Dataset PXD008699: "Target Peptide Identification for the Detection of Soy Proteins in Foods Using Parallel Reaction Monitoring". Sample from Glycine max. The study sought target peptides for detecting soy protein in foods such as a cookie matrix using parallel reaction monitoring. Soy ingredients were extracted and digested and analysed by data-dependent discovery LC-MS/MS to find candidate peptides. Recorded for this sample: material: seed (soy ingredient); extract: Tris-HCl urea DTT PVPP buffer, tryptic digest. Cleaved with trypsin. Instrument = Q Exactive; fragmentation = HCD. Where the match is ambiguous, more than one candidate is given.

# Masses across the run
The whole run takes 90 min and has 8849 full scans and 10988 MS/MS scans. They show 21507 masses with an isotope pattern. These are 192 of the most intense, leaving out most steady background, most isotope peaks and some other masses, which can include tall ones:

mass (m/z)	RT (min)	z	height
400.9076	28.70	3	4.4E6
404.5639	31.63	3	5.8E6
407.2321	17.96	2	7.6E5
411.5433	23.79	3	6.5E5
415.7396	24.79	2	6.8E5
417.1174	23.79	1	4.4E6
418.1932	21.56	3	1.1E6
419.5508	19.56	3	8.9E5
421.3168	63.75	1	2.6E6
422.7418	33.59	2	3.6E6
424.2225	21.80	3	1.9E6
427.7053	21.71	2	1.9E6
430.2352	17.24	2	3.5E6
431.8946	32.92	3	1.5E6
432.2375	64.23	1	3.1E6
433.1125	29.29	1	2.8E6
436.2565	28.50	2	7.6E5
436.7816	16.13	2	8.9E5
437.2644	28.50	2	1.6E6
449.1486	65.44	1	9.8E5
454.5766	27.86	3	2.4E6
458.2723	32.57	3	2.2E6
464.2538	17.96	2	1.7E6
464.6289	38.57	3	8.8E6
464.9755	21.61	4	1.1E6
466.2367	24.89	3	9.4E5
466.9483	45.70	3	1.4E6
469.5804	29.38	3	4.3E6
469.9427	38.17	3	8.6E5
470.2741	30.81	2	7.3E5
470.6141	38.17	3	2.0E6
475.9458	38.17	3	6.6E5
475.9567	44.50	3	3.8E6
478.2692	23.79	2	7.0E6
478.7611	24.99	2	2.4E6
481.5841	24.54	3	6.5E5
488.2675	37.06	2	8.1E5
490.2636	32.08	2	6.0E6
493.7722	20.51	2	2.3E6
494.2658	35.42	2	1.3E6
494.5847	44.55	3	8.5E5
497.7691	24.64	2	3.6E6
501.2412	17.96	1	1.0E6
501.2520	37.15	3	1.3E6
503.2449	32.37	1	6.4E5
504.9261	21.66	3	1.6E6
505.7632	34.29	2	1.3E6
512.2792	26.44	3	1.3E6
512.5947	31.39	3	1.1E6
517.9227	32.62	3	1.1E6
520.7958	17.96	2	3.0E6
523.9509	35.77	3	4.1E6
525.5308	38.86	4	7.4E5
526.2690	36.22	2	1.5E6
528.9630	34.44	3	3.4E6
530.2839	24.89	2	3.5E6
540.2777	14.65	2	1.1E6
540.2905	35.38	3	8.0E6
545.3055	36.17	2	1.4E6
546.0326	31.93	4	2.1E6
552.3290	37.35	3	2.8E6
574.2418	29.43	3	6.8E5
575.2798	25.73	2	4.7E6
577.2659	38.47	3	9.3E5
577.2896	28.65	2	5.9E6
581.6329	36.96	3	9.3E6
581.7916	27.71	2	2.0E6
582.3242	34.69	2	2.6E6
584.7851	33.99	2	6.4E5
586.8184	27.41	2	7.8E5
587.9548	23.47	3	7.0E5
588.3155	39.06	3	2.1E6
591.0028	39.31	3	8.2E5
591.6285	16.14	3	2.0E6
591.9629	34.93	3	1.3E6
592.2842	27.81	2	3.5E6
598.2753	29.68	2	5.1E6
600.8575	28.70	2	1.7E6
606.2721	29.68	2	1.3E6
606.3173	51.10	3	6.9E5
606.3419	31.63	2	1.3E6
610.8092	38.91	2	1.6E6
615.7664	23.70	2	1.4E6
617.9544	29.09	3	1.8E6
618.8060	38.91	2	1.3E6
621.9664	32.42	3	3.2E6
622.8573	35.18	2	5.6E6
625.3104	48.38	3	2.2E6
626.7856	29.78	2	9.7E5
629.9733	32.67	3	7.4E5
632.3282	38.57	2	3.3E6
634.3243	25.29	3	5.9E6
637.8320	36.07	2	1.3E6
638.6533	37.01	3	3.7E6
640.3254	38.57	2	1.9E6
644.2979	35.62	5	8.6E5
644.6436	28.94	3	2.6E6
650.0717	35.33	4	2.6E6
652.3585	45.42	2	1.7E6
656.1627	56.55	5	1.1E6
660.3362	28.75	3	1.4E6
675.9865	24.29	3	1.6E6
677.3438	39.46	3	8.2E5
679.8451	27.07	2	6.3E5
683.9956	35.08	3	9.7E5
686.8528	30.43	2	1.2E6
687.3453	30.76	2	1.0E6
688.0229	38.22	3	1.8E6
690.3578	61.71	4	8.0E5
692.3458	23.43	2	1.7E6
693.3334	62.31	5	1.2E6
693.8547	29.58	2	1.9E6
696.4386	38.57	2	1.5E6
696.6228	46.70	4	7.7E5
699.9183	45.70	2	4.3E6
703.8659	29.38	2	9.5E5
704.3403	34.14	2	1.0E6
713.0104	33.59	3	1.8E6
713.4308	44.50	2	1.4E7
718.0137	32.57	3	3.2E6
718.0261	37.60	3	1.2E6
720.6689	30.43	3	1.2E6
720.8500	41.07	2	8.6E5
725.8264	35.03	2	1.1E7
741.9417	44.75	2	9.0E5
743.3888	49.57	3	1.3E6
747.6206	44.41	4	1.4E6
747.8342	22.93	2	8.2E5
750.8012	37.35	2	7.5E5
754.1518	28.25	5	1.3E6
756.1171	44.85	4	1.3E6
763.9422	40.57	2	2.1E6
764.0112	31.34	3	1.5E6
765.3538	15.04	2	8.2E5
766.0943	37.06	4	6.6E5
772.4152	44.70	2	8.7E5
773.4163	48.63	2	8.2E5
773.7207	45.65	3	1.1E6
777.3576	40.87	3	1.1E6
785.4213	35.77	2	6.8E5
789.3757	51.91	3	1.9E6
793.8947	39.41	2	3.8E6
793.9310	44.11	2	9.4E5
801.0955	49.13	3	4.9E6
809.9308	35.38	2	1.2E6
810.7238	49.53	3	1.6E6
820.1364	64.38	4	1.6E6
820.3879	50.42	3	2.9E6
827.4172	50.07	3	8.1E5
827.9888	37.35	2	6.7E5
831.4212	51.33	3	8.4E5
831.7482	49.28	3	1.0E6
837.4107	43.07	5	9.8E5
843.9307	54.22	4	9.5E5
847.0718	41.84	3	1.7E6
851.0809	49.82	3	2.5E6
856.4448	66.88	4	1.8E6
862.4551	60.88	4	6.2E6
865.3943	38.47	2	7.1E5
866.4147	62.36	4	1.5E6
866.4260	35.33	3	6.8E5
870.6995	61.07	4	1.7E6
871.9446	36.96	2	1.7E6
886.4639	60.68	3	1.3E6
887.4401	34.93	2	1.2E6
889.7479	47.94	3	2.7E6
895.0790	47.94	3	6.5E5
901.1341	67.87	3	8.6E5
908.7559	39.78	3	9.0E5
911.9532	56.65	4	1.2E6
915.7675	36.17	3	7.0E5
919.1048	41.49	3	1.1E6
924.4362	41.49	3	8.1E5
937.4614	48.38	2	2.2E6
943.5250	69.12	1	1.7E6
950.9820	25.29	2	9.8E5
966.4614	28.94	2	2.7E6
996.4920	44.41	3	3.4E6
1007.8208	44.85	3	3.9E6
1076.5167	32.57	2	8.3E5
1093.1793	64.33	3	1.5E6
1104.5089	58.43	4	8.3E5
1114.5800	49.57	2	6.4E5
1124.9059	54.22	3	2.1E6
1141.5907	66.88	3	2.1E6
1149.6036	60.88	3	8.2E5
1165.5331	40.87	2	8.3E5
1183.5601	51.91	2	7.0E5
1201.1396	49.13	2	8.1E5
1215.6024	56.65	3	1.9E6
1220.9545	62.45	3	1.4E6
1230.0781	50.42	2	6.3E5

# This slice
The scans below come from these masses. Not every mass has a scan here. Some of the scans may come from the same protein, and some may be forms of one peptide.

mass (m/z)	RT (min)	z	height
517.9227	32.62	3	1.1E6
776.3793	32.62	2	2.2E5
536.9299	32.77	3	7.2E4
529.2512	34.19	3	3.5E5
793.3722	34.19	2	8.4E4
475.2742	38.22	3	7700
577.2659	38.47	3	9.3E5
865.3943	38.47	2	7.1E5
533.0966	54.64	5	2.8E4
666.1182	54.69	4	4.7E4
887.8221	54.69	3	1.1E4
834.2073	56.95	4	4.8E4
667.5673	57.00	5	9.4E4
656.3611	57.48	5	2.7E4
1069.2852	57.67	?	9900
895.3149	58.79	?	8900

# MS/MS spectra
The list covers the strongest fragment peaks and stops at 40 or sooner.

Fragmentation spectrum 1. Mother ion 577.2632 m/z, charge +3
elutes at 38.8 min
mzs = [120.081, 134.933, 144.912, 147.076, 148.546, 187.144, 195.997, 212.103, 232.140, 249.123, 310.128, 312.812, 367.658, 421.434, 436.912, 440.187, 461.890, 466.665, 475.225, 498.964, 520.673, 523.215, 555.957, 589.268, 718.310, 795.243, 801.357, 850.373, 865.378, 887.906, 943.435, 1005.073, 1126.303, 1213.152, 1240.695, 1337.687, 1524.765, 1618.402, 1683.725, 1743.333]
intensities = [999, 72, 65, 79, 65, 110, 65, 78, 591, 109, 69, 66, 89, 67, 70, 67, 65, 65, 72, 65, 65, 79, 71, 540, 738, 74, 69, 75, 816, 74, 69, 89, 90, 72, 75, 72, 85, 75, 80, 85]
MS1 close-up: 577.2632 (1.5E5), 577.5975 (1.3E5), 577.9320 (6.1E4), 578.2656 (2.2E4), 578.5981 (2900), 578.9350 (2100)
Fragment assignments:
  120.08 immonium F
  147.08 a2
  232.14 y2
  475.23 y4
  523.22 b5
  589.27 y5
  718.31 y6
  865.38 y7
Top hit: SSNSFQTLFENQN(deam)GR
Chance of being right: 90%

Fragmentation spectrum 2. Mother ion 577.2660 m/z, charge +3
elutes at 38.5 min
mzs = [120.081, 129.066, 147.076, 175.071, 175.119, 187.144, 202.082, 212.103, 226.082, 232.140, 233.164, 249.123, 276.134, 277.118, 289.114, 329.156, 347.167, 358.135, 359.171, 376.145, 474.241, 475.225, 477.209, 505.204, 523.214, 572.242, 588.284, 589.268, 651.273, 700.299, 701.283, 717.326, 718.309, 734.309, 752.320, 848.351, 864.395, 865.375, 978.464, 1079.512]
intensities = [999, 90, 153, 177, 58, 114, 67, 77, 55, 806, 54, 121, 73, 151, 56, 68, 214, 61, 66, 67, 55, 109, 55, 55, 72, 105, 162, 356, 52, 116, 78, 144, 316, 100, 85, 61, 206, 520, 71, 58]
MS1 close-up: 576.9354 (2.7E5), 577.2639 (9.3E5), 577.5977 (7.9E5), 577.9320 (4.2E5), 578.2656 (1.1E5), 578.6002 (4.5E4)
Same precursor as scan 1 and at about the same time. The peaks in common include scan 1's b5, y2, y4, y5, y6 and y7.
Fragment assignments:
  120.08 immonium F
  147.08 a2
  175.07 b2
  175.12 y1
  202.08 internal SN
  232.14 y2
  249.12 internal FE-CO
  276.13 internal FQ
  277.12 internal FE
  289.11 b3
  329.16 y3-H2O
  347.17 y3
  358.14 b4-H2O
  376.15 b4
  475.23 y4
  477.21 internal NSFQ
  505.20 b5-H2O
  523.21 b5
  572.24 y5-NH3
  589.27 y5
  651.27 b6
  700.30 y6-H2O
  701.28 y6-NH3
  718.31 y6
  734.31 b7-H2O
  752.32 b7
  848.35 y7-NH3
  865.38 y7
  978.46 y8
  1079.51 y9
Top hit: SSNSFQTLFENQN(deam)GR
Chance of being right: 99%

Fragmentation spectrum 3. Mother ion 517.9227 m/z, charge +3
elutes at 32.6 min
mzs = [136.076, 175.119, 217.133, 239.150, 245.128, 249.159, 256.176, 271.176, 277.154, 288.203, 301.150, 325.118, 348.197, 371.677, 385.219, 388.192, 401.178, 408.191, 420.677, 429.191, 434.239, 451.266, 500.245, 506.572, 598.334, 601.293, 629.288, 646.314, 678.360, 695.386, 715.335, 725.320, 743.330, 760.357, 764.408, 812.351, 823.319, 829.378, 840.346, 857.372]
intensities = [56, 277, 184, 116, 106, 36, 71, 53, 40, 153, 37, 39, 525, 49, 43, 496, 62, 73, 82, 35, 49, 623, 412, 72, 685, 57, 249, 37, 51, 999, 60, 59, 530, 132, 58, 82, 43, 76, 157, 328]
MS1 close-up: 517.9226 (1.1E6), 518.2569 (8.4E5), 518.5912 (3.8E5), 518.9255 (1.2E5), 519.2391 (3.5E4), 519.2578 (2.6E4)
Fragment assignments:
  136.08 immonium Y
  175.12 y1
  217.13 internal PF-CO
  239.15 b2-NH3
  245.13 internal PF
  249.16 internal YL-CO
  256.18 b2
  271.18 y2-NH3
  277.15 internal YL
  288.20 y2
  348.20 y5++
  385.22 b3
  401.18 internal RED
  408.19 internal PFY
  420.68 b7-NH3++
  429.19 b7++
  434.24 y3-NH3
  451.27 y3
  500.25 b4
  598.33 y4
  601.29 a5
  629.29 b5
  678.36 y5-NH3
  695.39 y5
  715.34 a6
  725.32 b6-H2O
  743.33 b6
  829.38 a7
  840.35 b7-NH3
  857.37 b7
Top hit: VREDENNPFYLR
Chance of being right: 99%

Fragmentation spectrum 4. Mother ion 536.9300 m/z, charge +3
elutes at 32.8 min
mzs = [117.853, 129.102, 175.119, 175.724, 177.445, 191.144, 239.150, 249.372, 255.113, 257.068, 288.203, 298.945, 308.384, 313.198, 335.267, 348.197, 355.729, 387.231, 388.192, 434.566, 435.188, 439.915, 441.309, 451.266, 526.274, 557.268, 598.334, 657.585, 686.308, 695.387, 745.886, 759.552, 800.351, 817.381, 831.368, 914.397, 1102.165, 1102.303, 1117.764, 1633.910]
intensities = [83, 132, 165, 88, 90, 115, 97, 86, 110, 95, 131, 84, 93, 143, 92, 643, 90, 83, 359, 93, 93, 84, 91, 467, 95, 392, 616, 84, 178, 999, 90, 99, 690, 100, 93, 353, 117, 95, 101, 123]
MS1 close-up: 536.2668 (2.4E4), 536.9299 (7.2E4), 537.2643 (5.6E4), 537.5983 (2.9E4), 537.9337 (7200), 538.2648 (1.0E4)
Relative to scan 3, the neutral mass is about 57.02 Da heavier. Recurring here: that scan's y1, y2, y3, y4, y5 and y5++. Shifted by that mass: scan 3's b2 to 313.20, b4 to 557.27, b5 to 686.31, b6 to 800.35, b7 to 914.40.
Fragment assignments:
  129.10 a1
  175.12 y1
  288.20 y2
  313.20 b2
  348.20 y5++
  451.27 y3
  557.27 b4
  598.33 y4
  686.31 b5
  695.39 y5
  800.35 b6
  914.40 b7
Top hit: (cam)-VREDENNPFYLR
Chance of being right: 65%

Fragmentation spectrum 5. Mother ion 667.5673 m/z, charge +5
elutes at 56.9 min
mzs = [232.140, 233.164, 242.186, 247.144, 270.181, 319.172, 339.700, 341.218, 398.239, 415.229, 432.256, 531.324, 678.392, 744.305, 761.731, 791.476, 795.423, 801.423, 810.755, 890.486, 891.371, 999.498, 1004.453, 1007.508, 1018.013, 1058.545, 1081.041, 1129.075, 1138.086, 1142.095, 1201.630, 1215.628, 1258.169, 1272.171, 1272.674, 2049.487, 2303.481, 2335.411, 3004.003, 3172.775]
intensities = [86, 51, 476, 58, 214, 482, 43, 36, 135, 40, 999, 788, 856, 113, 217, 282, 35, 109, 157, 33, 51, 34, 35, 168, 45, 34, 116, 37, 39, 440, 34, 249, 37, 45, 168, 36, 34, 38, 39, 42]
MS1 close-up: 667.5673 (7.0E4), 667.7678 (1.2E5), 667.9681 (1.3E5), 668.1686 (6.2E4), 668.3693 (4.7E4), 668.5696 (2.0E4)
Fragment assignments:
  232.14 y2
  242.19 a2
  247.14 internal FV
  270.18 b2
  319.17 y3
  339.70 y6++
  398.24 b3
  415.23 y4-NH3
  432.26 y4
  531.32 y5
  678.39 y6
  761.73 b20+++
  791.48 y7
  810.76 b21+++
  1142.10 b20++
  1215.63 b21++
  1272.17 b22++
Top hit: (cam)-IVQFQSKPNTILLPHHADADFLLFVLSGR
Chance of being right: 35%

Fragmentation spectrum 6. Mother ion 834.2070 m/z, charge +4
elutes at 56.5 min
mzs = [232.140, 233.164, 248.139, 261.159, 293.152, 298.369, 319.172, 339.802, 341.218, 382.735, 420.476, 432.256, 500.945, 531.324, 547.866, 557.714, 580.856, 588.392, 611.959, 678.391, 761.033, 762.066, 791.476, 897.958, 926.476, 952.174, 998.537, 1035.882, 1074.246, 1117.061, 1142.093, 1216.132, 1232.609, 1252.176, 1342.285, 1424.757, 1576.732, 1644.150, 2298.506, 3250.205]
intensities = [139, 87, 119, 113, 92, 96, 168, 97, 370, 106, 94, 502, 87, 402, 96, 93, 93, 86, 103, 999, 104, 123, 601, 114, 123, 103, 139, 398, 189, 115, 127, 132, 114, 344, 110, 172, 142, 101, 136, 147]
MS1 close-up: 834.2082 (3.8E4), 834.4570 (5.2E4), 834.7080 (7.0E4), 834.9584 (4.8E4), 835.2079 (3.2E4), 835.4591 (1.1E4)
Fragment assignments:
  232.14 y2
  233.16 internal FL-CO
  261.16 internal FL
  319.17 y3
  341.22 b3
  432.26 y4
  531.32 y5
  678.39 y6
  791.48 y7
  926.48 y16++
  998.54 y26+++
  1074.25 y28+++
  1142.09 b20++
  1252.18 y22++
Top hit: IVQFQSKPNTILLPH(cam)HADADFLLFVLSGR
Chance of being right: 15%
Could also be: IVQFQSKPNTILLPHH(cam)ADADFLLFVLSGR (15%)
The fragments leave the site open.

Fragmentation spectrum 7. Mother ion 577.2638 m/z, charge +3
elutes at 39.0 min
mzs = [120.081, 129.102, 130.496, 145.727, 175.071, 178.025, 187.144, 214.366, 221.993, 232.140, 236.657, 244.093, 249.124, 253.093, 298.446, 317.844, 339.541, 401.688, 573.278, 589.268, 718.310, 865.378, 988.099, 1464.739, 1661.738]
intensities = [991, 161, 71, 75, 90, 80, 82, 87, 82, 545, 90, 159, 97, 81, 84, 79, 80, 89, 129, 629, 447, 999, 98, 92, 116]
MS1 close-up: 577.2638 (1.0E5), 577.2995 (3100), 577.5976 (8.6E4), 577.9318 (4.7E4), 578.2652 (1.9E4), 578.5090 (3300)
The same precursor as scan 1 and at about the same time. Shared peaks include scan 1's y2, y5, y6 and y7.
Fragment assignments:
  120.08 immonium F
  175.07 b2
  232.14 y2
  244.09 internal EN
  589.27 y5
  718.31 y6
  865.38 y7
Top hit: SSNSFQTLFENQN(deam)GR
Chance of being right: 85%

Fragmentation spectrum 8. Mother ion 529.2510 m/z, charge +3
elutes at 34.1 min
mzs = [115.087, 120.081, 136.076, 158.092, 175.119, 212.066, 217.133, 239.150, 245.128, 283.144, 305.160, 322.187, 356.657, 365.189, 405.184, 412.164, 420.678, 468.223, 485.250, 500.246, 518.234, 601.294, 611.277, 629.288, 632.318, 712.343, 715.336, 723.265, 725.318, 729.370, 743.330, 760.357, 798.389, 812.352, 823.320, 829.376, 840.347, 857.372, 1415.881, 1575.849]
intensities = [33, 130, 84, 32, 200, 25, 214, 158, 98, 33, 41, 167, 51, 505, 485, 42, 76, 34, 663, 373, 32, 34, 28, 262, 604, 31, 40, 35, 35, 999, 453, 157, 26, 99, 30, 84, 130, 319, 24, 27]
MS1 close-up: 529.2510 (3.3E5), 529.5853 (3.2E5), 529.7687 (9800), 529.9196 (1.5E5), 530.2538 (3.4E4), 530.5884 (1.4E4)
Fragment assignments:
  120.08 b2-NH3++
  136.08 immonium Y
  158.09 y1-NH3
  175.12 y1
  217.13 internal PF-CO
  239.15 b2-NH3
  245.13 internal PF
  305.16 y2-NH3
  322.19 y2
  365.19 y5++
  420.68 b7-NH3++
  468.22 y3-NH3
  485.25 y3
  500.25 b4
  601.29 a5
  611.28 b5-H2O
  629.29 b5
  632.32 y4
  712.34 y5-NH3
  715.34 a6
  725.32 b6-H2O
  729.37 y5
  743.33 b6
  829.38 a7
  840.35 b7-NH3
  857.37 b7
Top hit: VREDENNPFYFR
Chance of being right: 99%

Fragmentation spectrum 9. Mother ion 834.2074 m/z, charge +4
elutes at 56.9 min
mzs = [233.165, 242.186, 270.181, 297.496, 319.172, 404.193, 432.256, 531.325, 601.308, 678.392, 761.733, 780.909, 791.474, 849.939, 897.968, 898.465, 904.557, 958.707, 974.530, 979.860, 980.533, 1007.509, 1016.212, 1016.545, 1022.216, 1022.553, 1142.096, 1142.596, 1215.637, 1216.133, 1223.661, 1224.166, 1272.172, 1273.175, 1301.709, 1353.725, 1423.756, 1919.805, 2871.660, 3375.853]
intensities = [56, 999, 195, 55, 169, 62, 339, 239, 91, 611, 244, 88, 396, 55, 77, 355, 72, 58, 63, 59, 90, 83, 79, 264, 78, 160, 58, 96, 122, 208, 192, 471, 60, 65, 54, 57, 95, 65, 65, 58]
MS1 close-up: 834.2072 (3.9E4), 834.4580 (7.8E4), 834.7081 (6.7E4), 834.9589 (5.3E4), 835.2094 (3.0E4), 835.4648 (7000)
Fragment assignments: no ion series assigned
Top hit: unassigned

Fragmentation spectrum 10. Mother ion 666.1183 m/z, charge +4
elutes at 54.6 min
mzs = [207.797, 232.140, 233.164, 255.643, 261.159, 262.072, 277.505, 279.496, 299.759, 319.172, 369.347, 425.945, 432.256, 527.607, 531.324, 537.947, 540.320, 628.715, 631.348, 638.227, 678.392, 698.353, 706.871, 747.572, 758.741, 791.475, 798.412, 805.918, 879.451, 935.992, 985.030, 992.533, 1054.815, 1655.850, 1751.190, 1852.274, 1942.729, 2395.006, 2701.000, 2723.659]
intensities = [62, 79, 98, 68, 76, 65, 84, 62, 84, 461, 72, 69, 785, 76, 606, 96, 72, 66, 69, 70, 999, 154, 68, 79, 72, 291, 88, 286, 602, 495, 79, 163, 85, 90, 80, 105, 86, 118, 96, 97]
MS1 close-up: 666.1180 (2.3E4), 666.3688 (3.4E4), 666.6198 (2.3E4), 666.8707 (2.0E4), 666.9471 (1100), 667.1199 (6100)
Fragment assignments:
  232.14 y2
  233.16 internal FL-CO
  261.16 internal FL
  319.17 y3
  432.26 y4
  531.32 y5
  678.39 y6
  791.48 y7
  805.92 b15++
  879.45 b16++
  935.99 b17++
  992.53 b18++
Top hit: SKPNTILLPHHADADFLLFVLSGR
Chance of being right: 90%

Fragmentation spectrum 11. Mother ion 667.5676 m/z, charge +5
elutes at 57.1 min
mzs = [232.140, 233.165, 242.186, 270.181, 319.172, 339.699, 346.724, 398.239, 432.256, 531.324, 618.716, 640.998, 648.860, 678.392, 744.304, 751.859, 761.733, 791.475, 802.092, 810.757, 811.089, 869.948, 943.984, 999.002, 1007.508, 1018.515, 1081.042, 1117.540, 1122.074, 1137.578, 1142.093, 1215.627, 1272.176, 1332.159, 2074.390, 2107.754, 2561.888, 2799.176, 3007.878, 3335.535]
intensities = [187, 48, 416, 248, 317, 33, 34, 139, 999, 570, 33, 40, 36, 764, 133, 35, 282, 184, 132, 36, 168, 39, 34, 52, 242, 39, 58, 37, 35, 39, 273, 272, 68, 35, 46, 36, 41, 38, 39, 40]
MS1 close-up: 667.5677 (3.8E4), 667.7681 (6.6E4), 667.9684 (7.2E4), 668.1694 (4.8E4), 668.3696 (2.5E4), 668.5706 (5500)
Fragment assignments:
  232.14 y2
  242.19 a2
  270.18 b2
  319.17 y3
  339.70 y6++
  398.24 b3
  432.26 y4
  531.32 y5
  678.39 y6
  761.73 b20+++
  791.48 y7
  810.76 b21+++
  1142.09 b20++
  1215.63 b21++
  1272.18 b22++
Top hit: (cam)-IVQFQSKPNTILLPHHADADFLLFVLSGR
Chance of being right: 35%

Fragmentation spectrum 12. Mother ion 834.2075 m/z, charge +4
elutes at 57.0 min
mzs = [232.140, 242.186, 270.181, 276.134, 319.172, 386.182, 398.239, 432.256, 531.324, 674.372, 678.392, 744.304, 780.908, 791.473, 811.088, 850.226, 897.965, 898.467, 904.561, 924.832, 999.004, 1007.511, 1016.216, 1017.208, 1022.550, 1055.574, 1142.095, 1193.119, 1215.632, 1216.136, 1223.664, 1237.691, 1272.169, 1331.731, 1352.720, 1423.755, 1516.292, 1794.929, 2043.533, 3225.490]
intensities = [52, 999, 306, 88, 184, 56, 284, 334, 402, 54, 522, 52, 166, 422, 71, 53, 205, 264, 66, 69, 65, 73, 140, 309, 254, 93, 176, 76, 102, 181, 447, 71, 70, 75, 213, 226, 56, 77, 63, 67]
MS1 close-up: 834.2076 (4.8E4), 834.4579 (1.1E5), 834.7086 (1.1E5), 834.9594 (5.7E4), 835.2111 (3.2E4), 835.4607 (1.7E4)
Relative to scan 10, this peptide measures about 672.36 Da heavier. Recurring here: that scan's y2, y3, y4, y5, y6 and y7. Moved by the same mass, divided by the ion's charge: scan 10's b15++ to 1142.10 (b20++ here), b16++ to 1215.63 (b21++ here), b17++ to 1272.17 (b22++ here).
Fragment assignments:
  232.14 y2
  242.19 a2
  270.18 b2
  276.13 internal QF
  319.17 y3
  398.24 b3
  432.26 y4
  531.32 y5
  674.37 y18+++
  678.39 y6
  780.91 y14++
  791.47 y7
  897.97 y16++
  898.47 y16++ M+1
  904.56 y8
  1142.10 b20++
  1215.63 b21++
  1216.14 b21++ M+1
  1223.66 y22++
  1237.69 y11
  1272.17 b22++
  1352.72 y12
  1423.76 y13
  1794.93 y16
Top hit: (cam)-IVQFQSKPNTILLPHHADADFLLFVLSGR
Chance of being right: 65%

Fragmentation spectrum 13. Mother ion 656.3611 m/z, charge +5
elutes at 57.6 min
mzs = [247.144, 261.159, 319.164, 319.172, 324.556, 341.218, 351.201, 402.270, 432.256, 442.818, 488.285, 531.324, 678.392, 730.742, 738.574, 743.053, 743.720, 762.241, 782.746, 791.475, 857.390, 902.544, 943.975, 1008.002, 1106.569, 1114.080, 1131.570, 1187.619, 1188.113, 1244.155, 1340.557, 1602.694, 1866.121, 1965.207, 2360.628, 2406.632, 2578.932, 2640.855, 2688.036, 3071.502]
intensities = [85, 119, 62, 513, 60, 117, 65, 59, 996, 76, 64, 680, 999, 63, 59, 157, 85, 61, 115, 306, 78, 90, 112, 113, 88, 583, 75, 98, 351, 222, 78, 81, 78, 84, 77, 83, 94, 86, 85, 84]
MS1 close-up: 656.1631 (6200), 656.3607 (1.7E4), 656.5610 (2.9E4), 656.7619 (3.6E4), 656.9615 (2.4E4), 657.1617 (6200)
Relative to scan 10, this peptide measures about 616.33 Da heavier. Recurring here: that scan's y3, y4, y5, y6 and y7. Shifted by that mass, divided by the ion's charge: scan 10's b15++ to 1114.08 (b20++ here), b16++ to 1187.62 (b21++ here), b17++ to 1244.16 (b22++ here).
Fragment assignments:
  247.14 internal FV
  261.16 internal FL
  319.17 y3
  341.22 b3
  432.26 y4
  488.29 b4
  531.32 y5
  678.39 y6
  743.05 b20+++
  791.48 y7
  1114.08 b20++
  1187.62 b21++
  1244.16 b22++
Top hit: IVQFQSKPN(deam)TILLPHHADADFLLFVLSGR
Chance of being right: 75%
Could also be: IVQFQ(deam)SKPNTILLPHHADADFLLFVLSGR (10%)
The fragments leave the site open.

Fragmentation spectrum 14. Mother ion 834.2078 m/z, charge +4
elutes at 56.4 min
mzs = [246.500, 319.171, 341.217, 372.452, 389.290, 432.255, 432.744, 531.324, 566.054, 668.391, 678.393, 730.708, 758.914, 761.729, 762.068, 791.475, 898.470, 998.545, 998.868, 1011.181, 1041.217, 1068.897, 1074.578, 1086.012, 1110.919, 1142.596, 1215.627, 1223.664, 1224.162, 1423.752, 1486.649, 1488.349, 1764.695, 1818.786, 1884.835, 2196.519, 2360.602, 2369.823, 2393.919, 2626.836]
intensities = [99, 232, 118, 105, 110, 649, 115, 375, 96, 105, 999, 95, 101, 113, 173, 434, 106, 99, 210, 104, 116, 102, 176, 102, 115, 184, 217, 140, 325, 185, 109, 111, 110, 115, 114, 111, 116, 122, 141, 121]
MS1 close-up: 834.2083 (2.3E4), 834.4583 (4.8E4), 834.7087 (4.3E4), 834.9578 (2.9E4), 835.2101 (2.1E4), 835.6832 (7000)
Fragment assignments:
  319.17 y3
  341.22 b3
  432.26 y4
  531.32 y5
  678.39 y6
  761.73 b20+++
  762.07 b20+++ M+1
  791.48 y7
  1041.22 y27+++
  1215.63 b21++
  1223.66 y22++
  1224.16 y22++ M+1
  1423.75 y13
Top hit: IVQFQSK(cam)PNTILLPHHADADFLLFVLSGR
Chance of being right: 30%

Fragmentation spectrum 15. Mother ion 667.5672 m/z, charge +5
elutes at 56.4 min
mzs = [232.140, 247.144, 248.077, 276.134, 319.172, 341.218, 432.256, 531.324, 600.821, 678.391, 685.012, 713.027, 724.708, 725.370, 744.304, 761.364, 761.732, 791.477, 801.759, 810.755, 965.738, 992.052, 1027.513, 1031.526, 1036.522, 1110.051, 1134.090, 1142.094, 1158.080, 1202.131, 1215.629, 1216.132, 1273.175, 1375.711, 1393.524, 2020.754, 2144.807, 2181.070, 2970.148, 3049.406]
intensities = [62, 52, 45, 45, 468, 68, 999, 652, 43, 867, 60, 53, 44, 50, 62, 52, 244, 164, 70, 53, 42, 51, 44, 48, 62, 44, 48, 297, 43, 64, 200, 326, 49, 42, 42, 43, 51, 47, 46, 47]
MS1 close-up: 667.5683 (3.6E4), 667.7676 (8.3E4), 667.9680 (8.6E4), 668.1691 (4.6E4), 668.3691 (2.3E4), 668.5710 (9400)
Fragment assignments:
  232.14 y2
  247.14 internal FV
  276.13 internal QF
  319.17 y3
  341.22 b3
  432.26 y4
  531.32 y5
  600.82 b10++
  678.39 y6
  761.73 b20+++
  791.48 y7
  810.76 b21+++
  1142.09 b20++
  1215.63 b21++
  1216.13 b21++ M+1
Top hit: IVQFQSK(cam)PNTILLPHHADADFLLFVLSGR
Chance of being right: 25%

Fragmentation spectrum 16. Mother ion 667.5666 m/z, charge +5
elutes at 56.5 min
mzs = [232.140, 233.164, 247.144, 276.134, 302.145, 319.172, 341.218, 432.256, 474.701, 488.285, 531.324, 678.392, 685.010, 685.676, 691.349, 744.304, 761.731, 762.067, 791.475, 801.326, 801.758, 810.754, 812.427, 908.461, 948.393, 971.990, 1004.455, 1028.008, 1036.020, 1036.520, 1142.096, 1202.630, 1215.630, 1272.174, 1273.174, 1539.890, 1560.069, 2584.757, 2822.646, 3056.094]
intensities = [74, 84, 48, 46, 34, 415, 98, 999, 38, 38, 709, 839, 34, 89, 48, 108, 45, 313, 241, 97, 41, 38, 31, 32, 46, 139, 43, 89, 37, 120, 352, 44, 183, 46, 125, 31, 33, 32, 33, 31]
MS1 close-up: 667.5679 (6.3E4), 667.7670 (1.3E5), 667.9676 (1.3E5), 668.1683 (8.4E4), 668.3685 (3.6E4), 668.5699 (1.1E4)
Fragment assignments:
  232.14 y2
  247.14 internal FV
  276.13 internal QF
  302.15 y3-NH3
  319.17 y3
  341.22 b3
  432.26 y4
  488.29 b4
  531.32 y5
  678.39 y6
  761.73 b20+++
  791.48 y7
  810.75 b21+++
  1142.10 b20++
  1215.63 b21++
  1272.17 b22++
  1539.89 b13
Top hit: IVQFQSK(cam)PNTILLPHHADADFLLFVLSGR
Chance of being right: 25%

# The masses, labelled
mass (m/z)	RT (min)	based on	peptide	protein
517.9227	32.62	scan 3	VREDENNPFYLR	CG-4
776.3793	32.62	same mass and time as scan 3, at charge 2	VREDENNPFYLR	CG-4
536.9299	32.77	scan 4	(cam)-VREDENNPFYLR (uncertain)	CG-4, if the peptide is right
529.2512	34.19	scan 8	VREDENNPFYFR	a variant or close relative of CG-4
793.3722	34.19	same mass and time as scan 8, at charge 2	VREDENNPFYFR	a variant or close relative of CG-4
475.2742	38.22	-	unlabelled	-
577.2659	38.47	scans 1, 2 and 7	SSNSFQTLFENQN(deam)GR	CG-4
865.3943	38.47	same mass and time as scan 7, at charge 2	SSNSFQTLFENQN(deam)GR	CG-4
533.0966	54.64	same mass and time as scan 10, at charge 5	SKPNTILLPHHADADFLLFVLSGR	CG-4
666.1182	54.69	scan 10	SKPNTILLPHHADADFLLFVLSGR	CG-4
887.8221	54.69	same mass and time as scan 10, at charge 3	SKPNTILLPHHADADFLLFVLSGR	CG-4
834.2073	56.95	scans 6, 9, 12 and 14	(cam)-IVQFQSKPNTILLPHHADADFLLFVLSGR (uncertain)	CG-4, if the peptide is right
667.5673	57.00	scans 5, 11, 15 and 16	(cam)-IVQFQSKPNTILLPHHADADFLLFVLSGR (only a guess)	CG-4, if the peptide is right
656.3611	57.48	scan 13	IVQFQSKPN(deam)TILLPHHADADFLLFVLSGR (site uncertain)	CG-4
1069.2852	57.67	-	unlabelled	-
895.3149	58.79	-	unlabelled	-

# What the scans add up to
- Scans 1, 2, 3, 7, 8, 10 and 13: 5 peptides of Beta-conglycinin beta subunit 2 (CG-4, F7J077) or of its close relatives. Scans 4, 5, 6, 11, 12, 14, 15 and 16 may belong here too.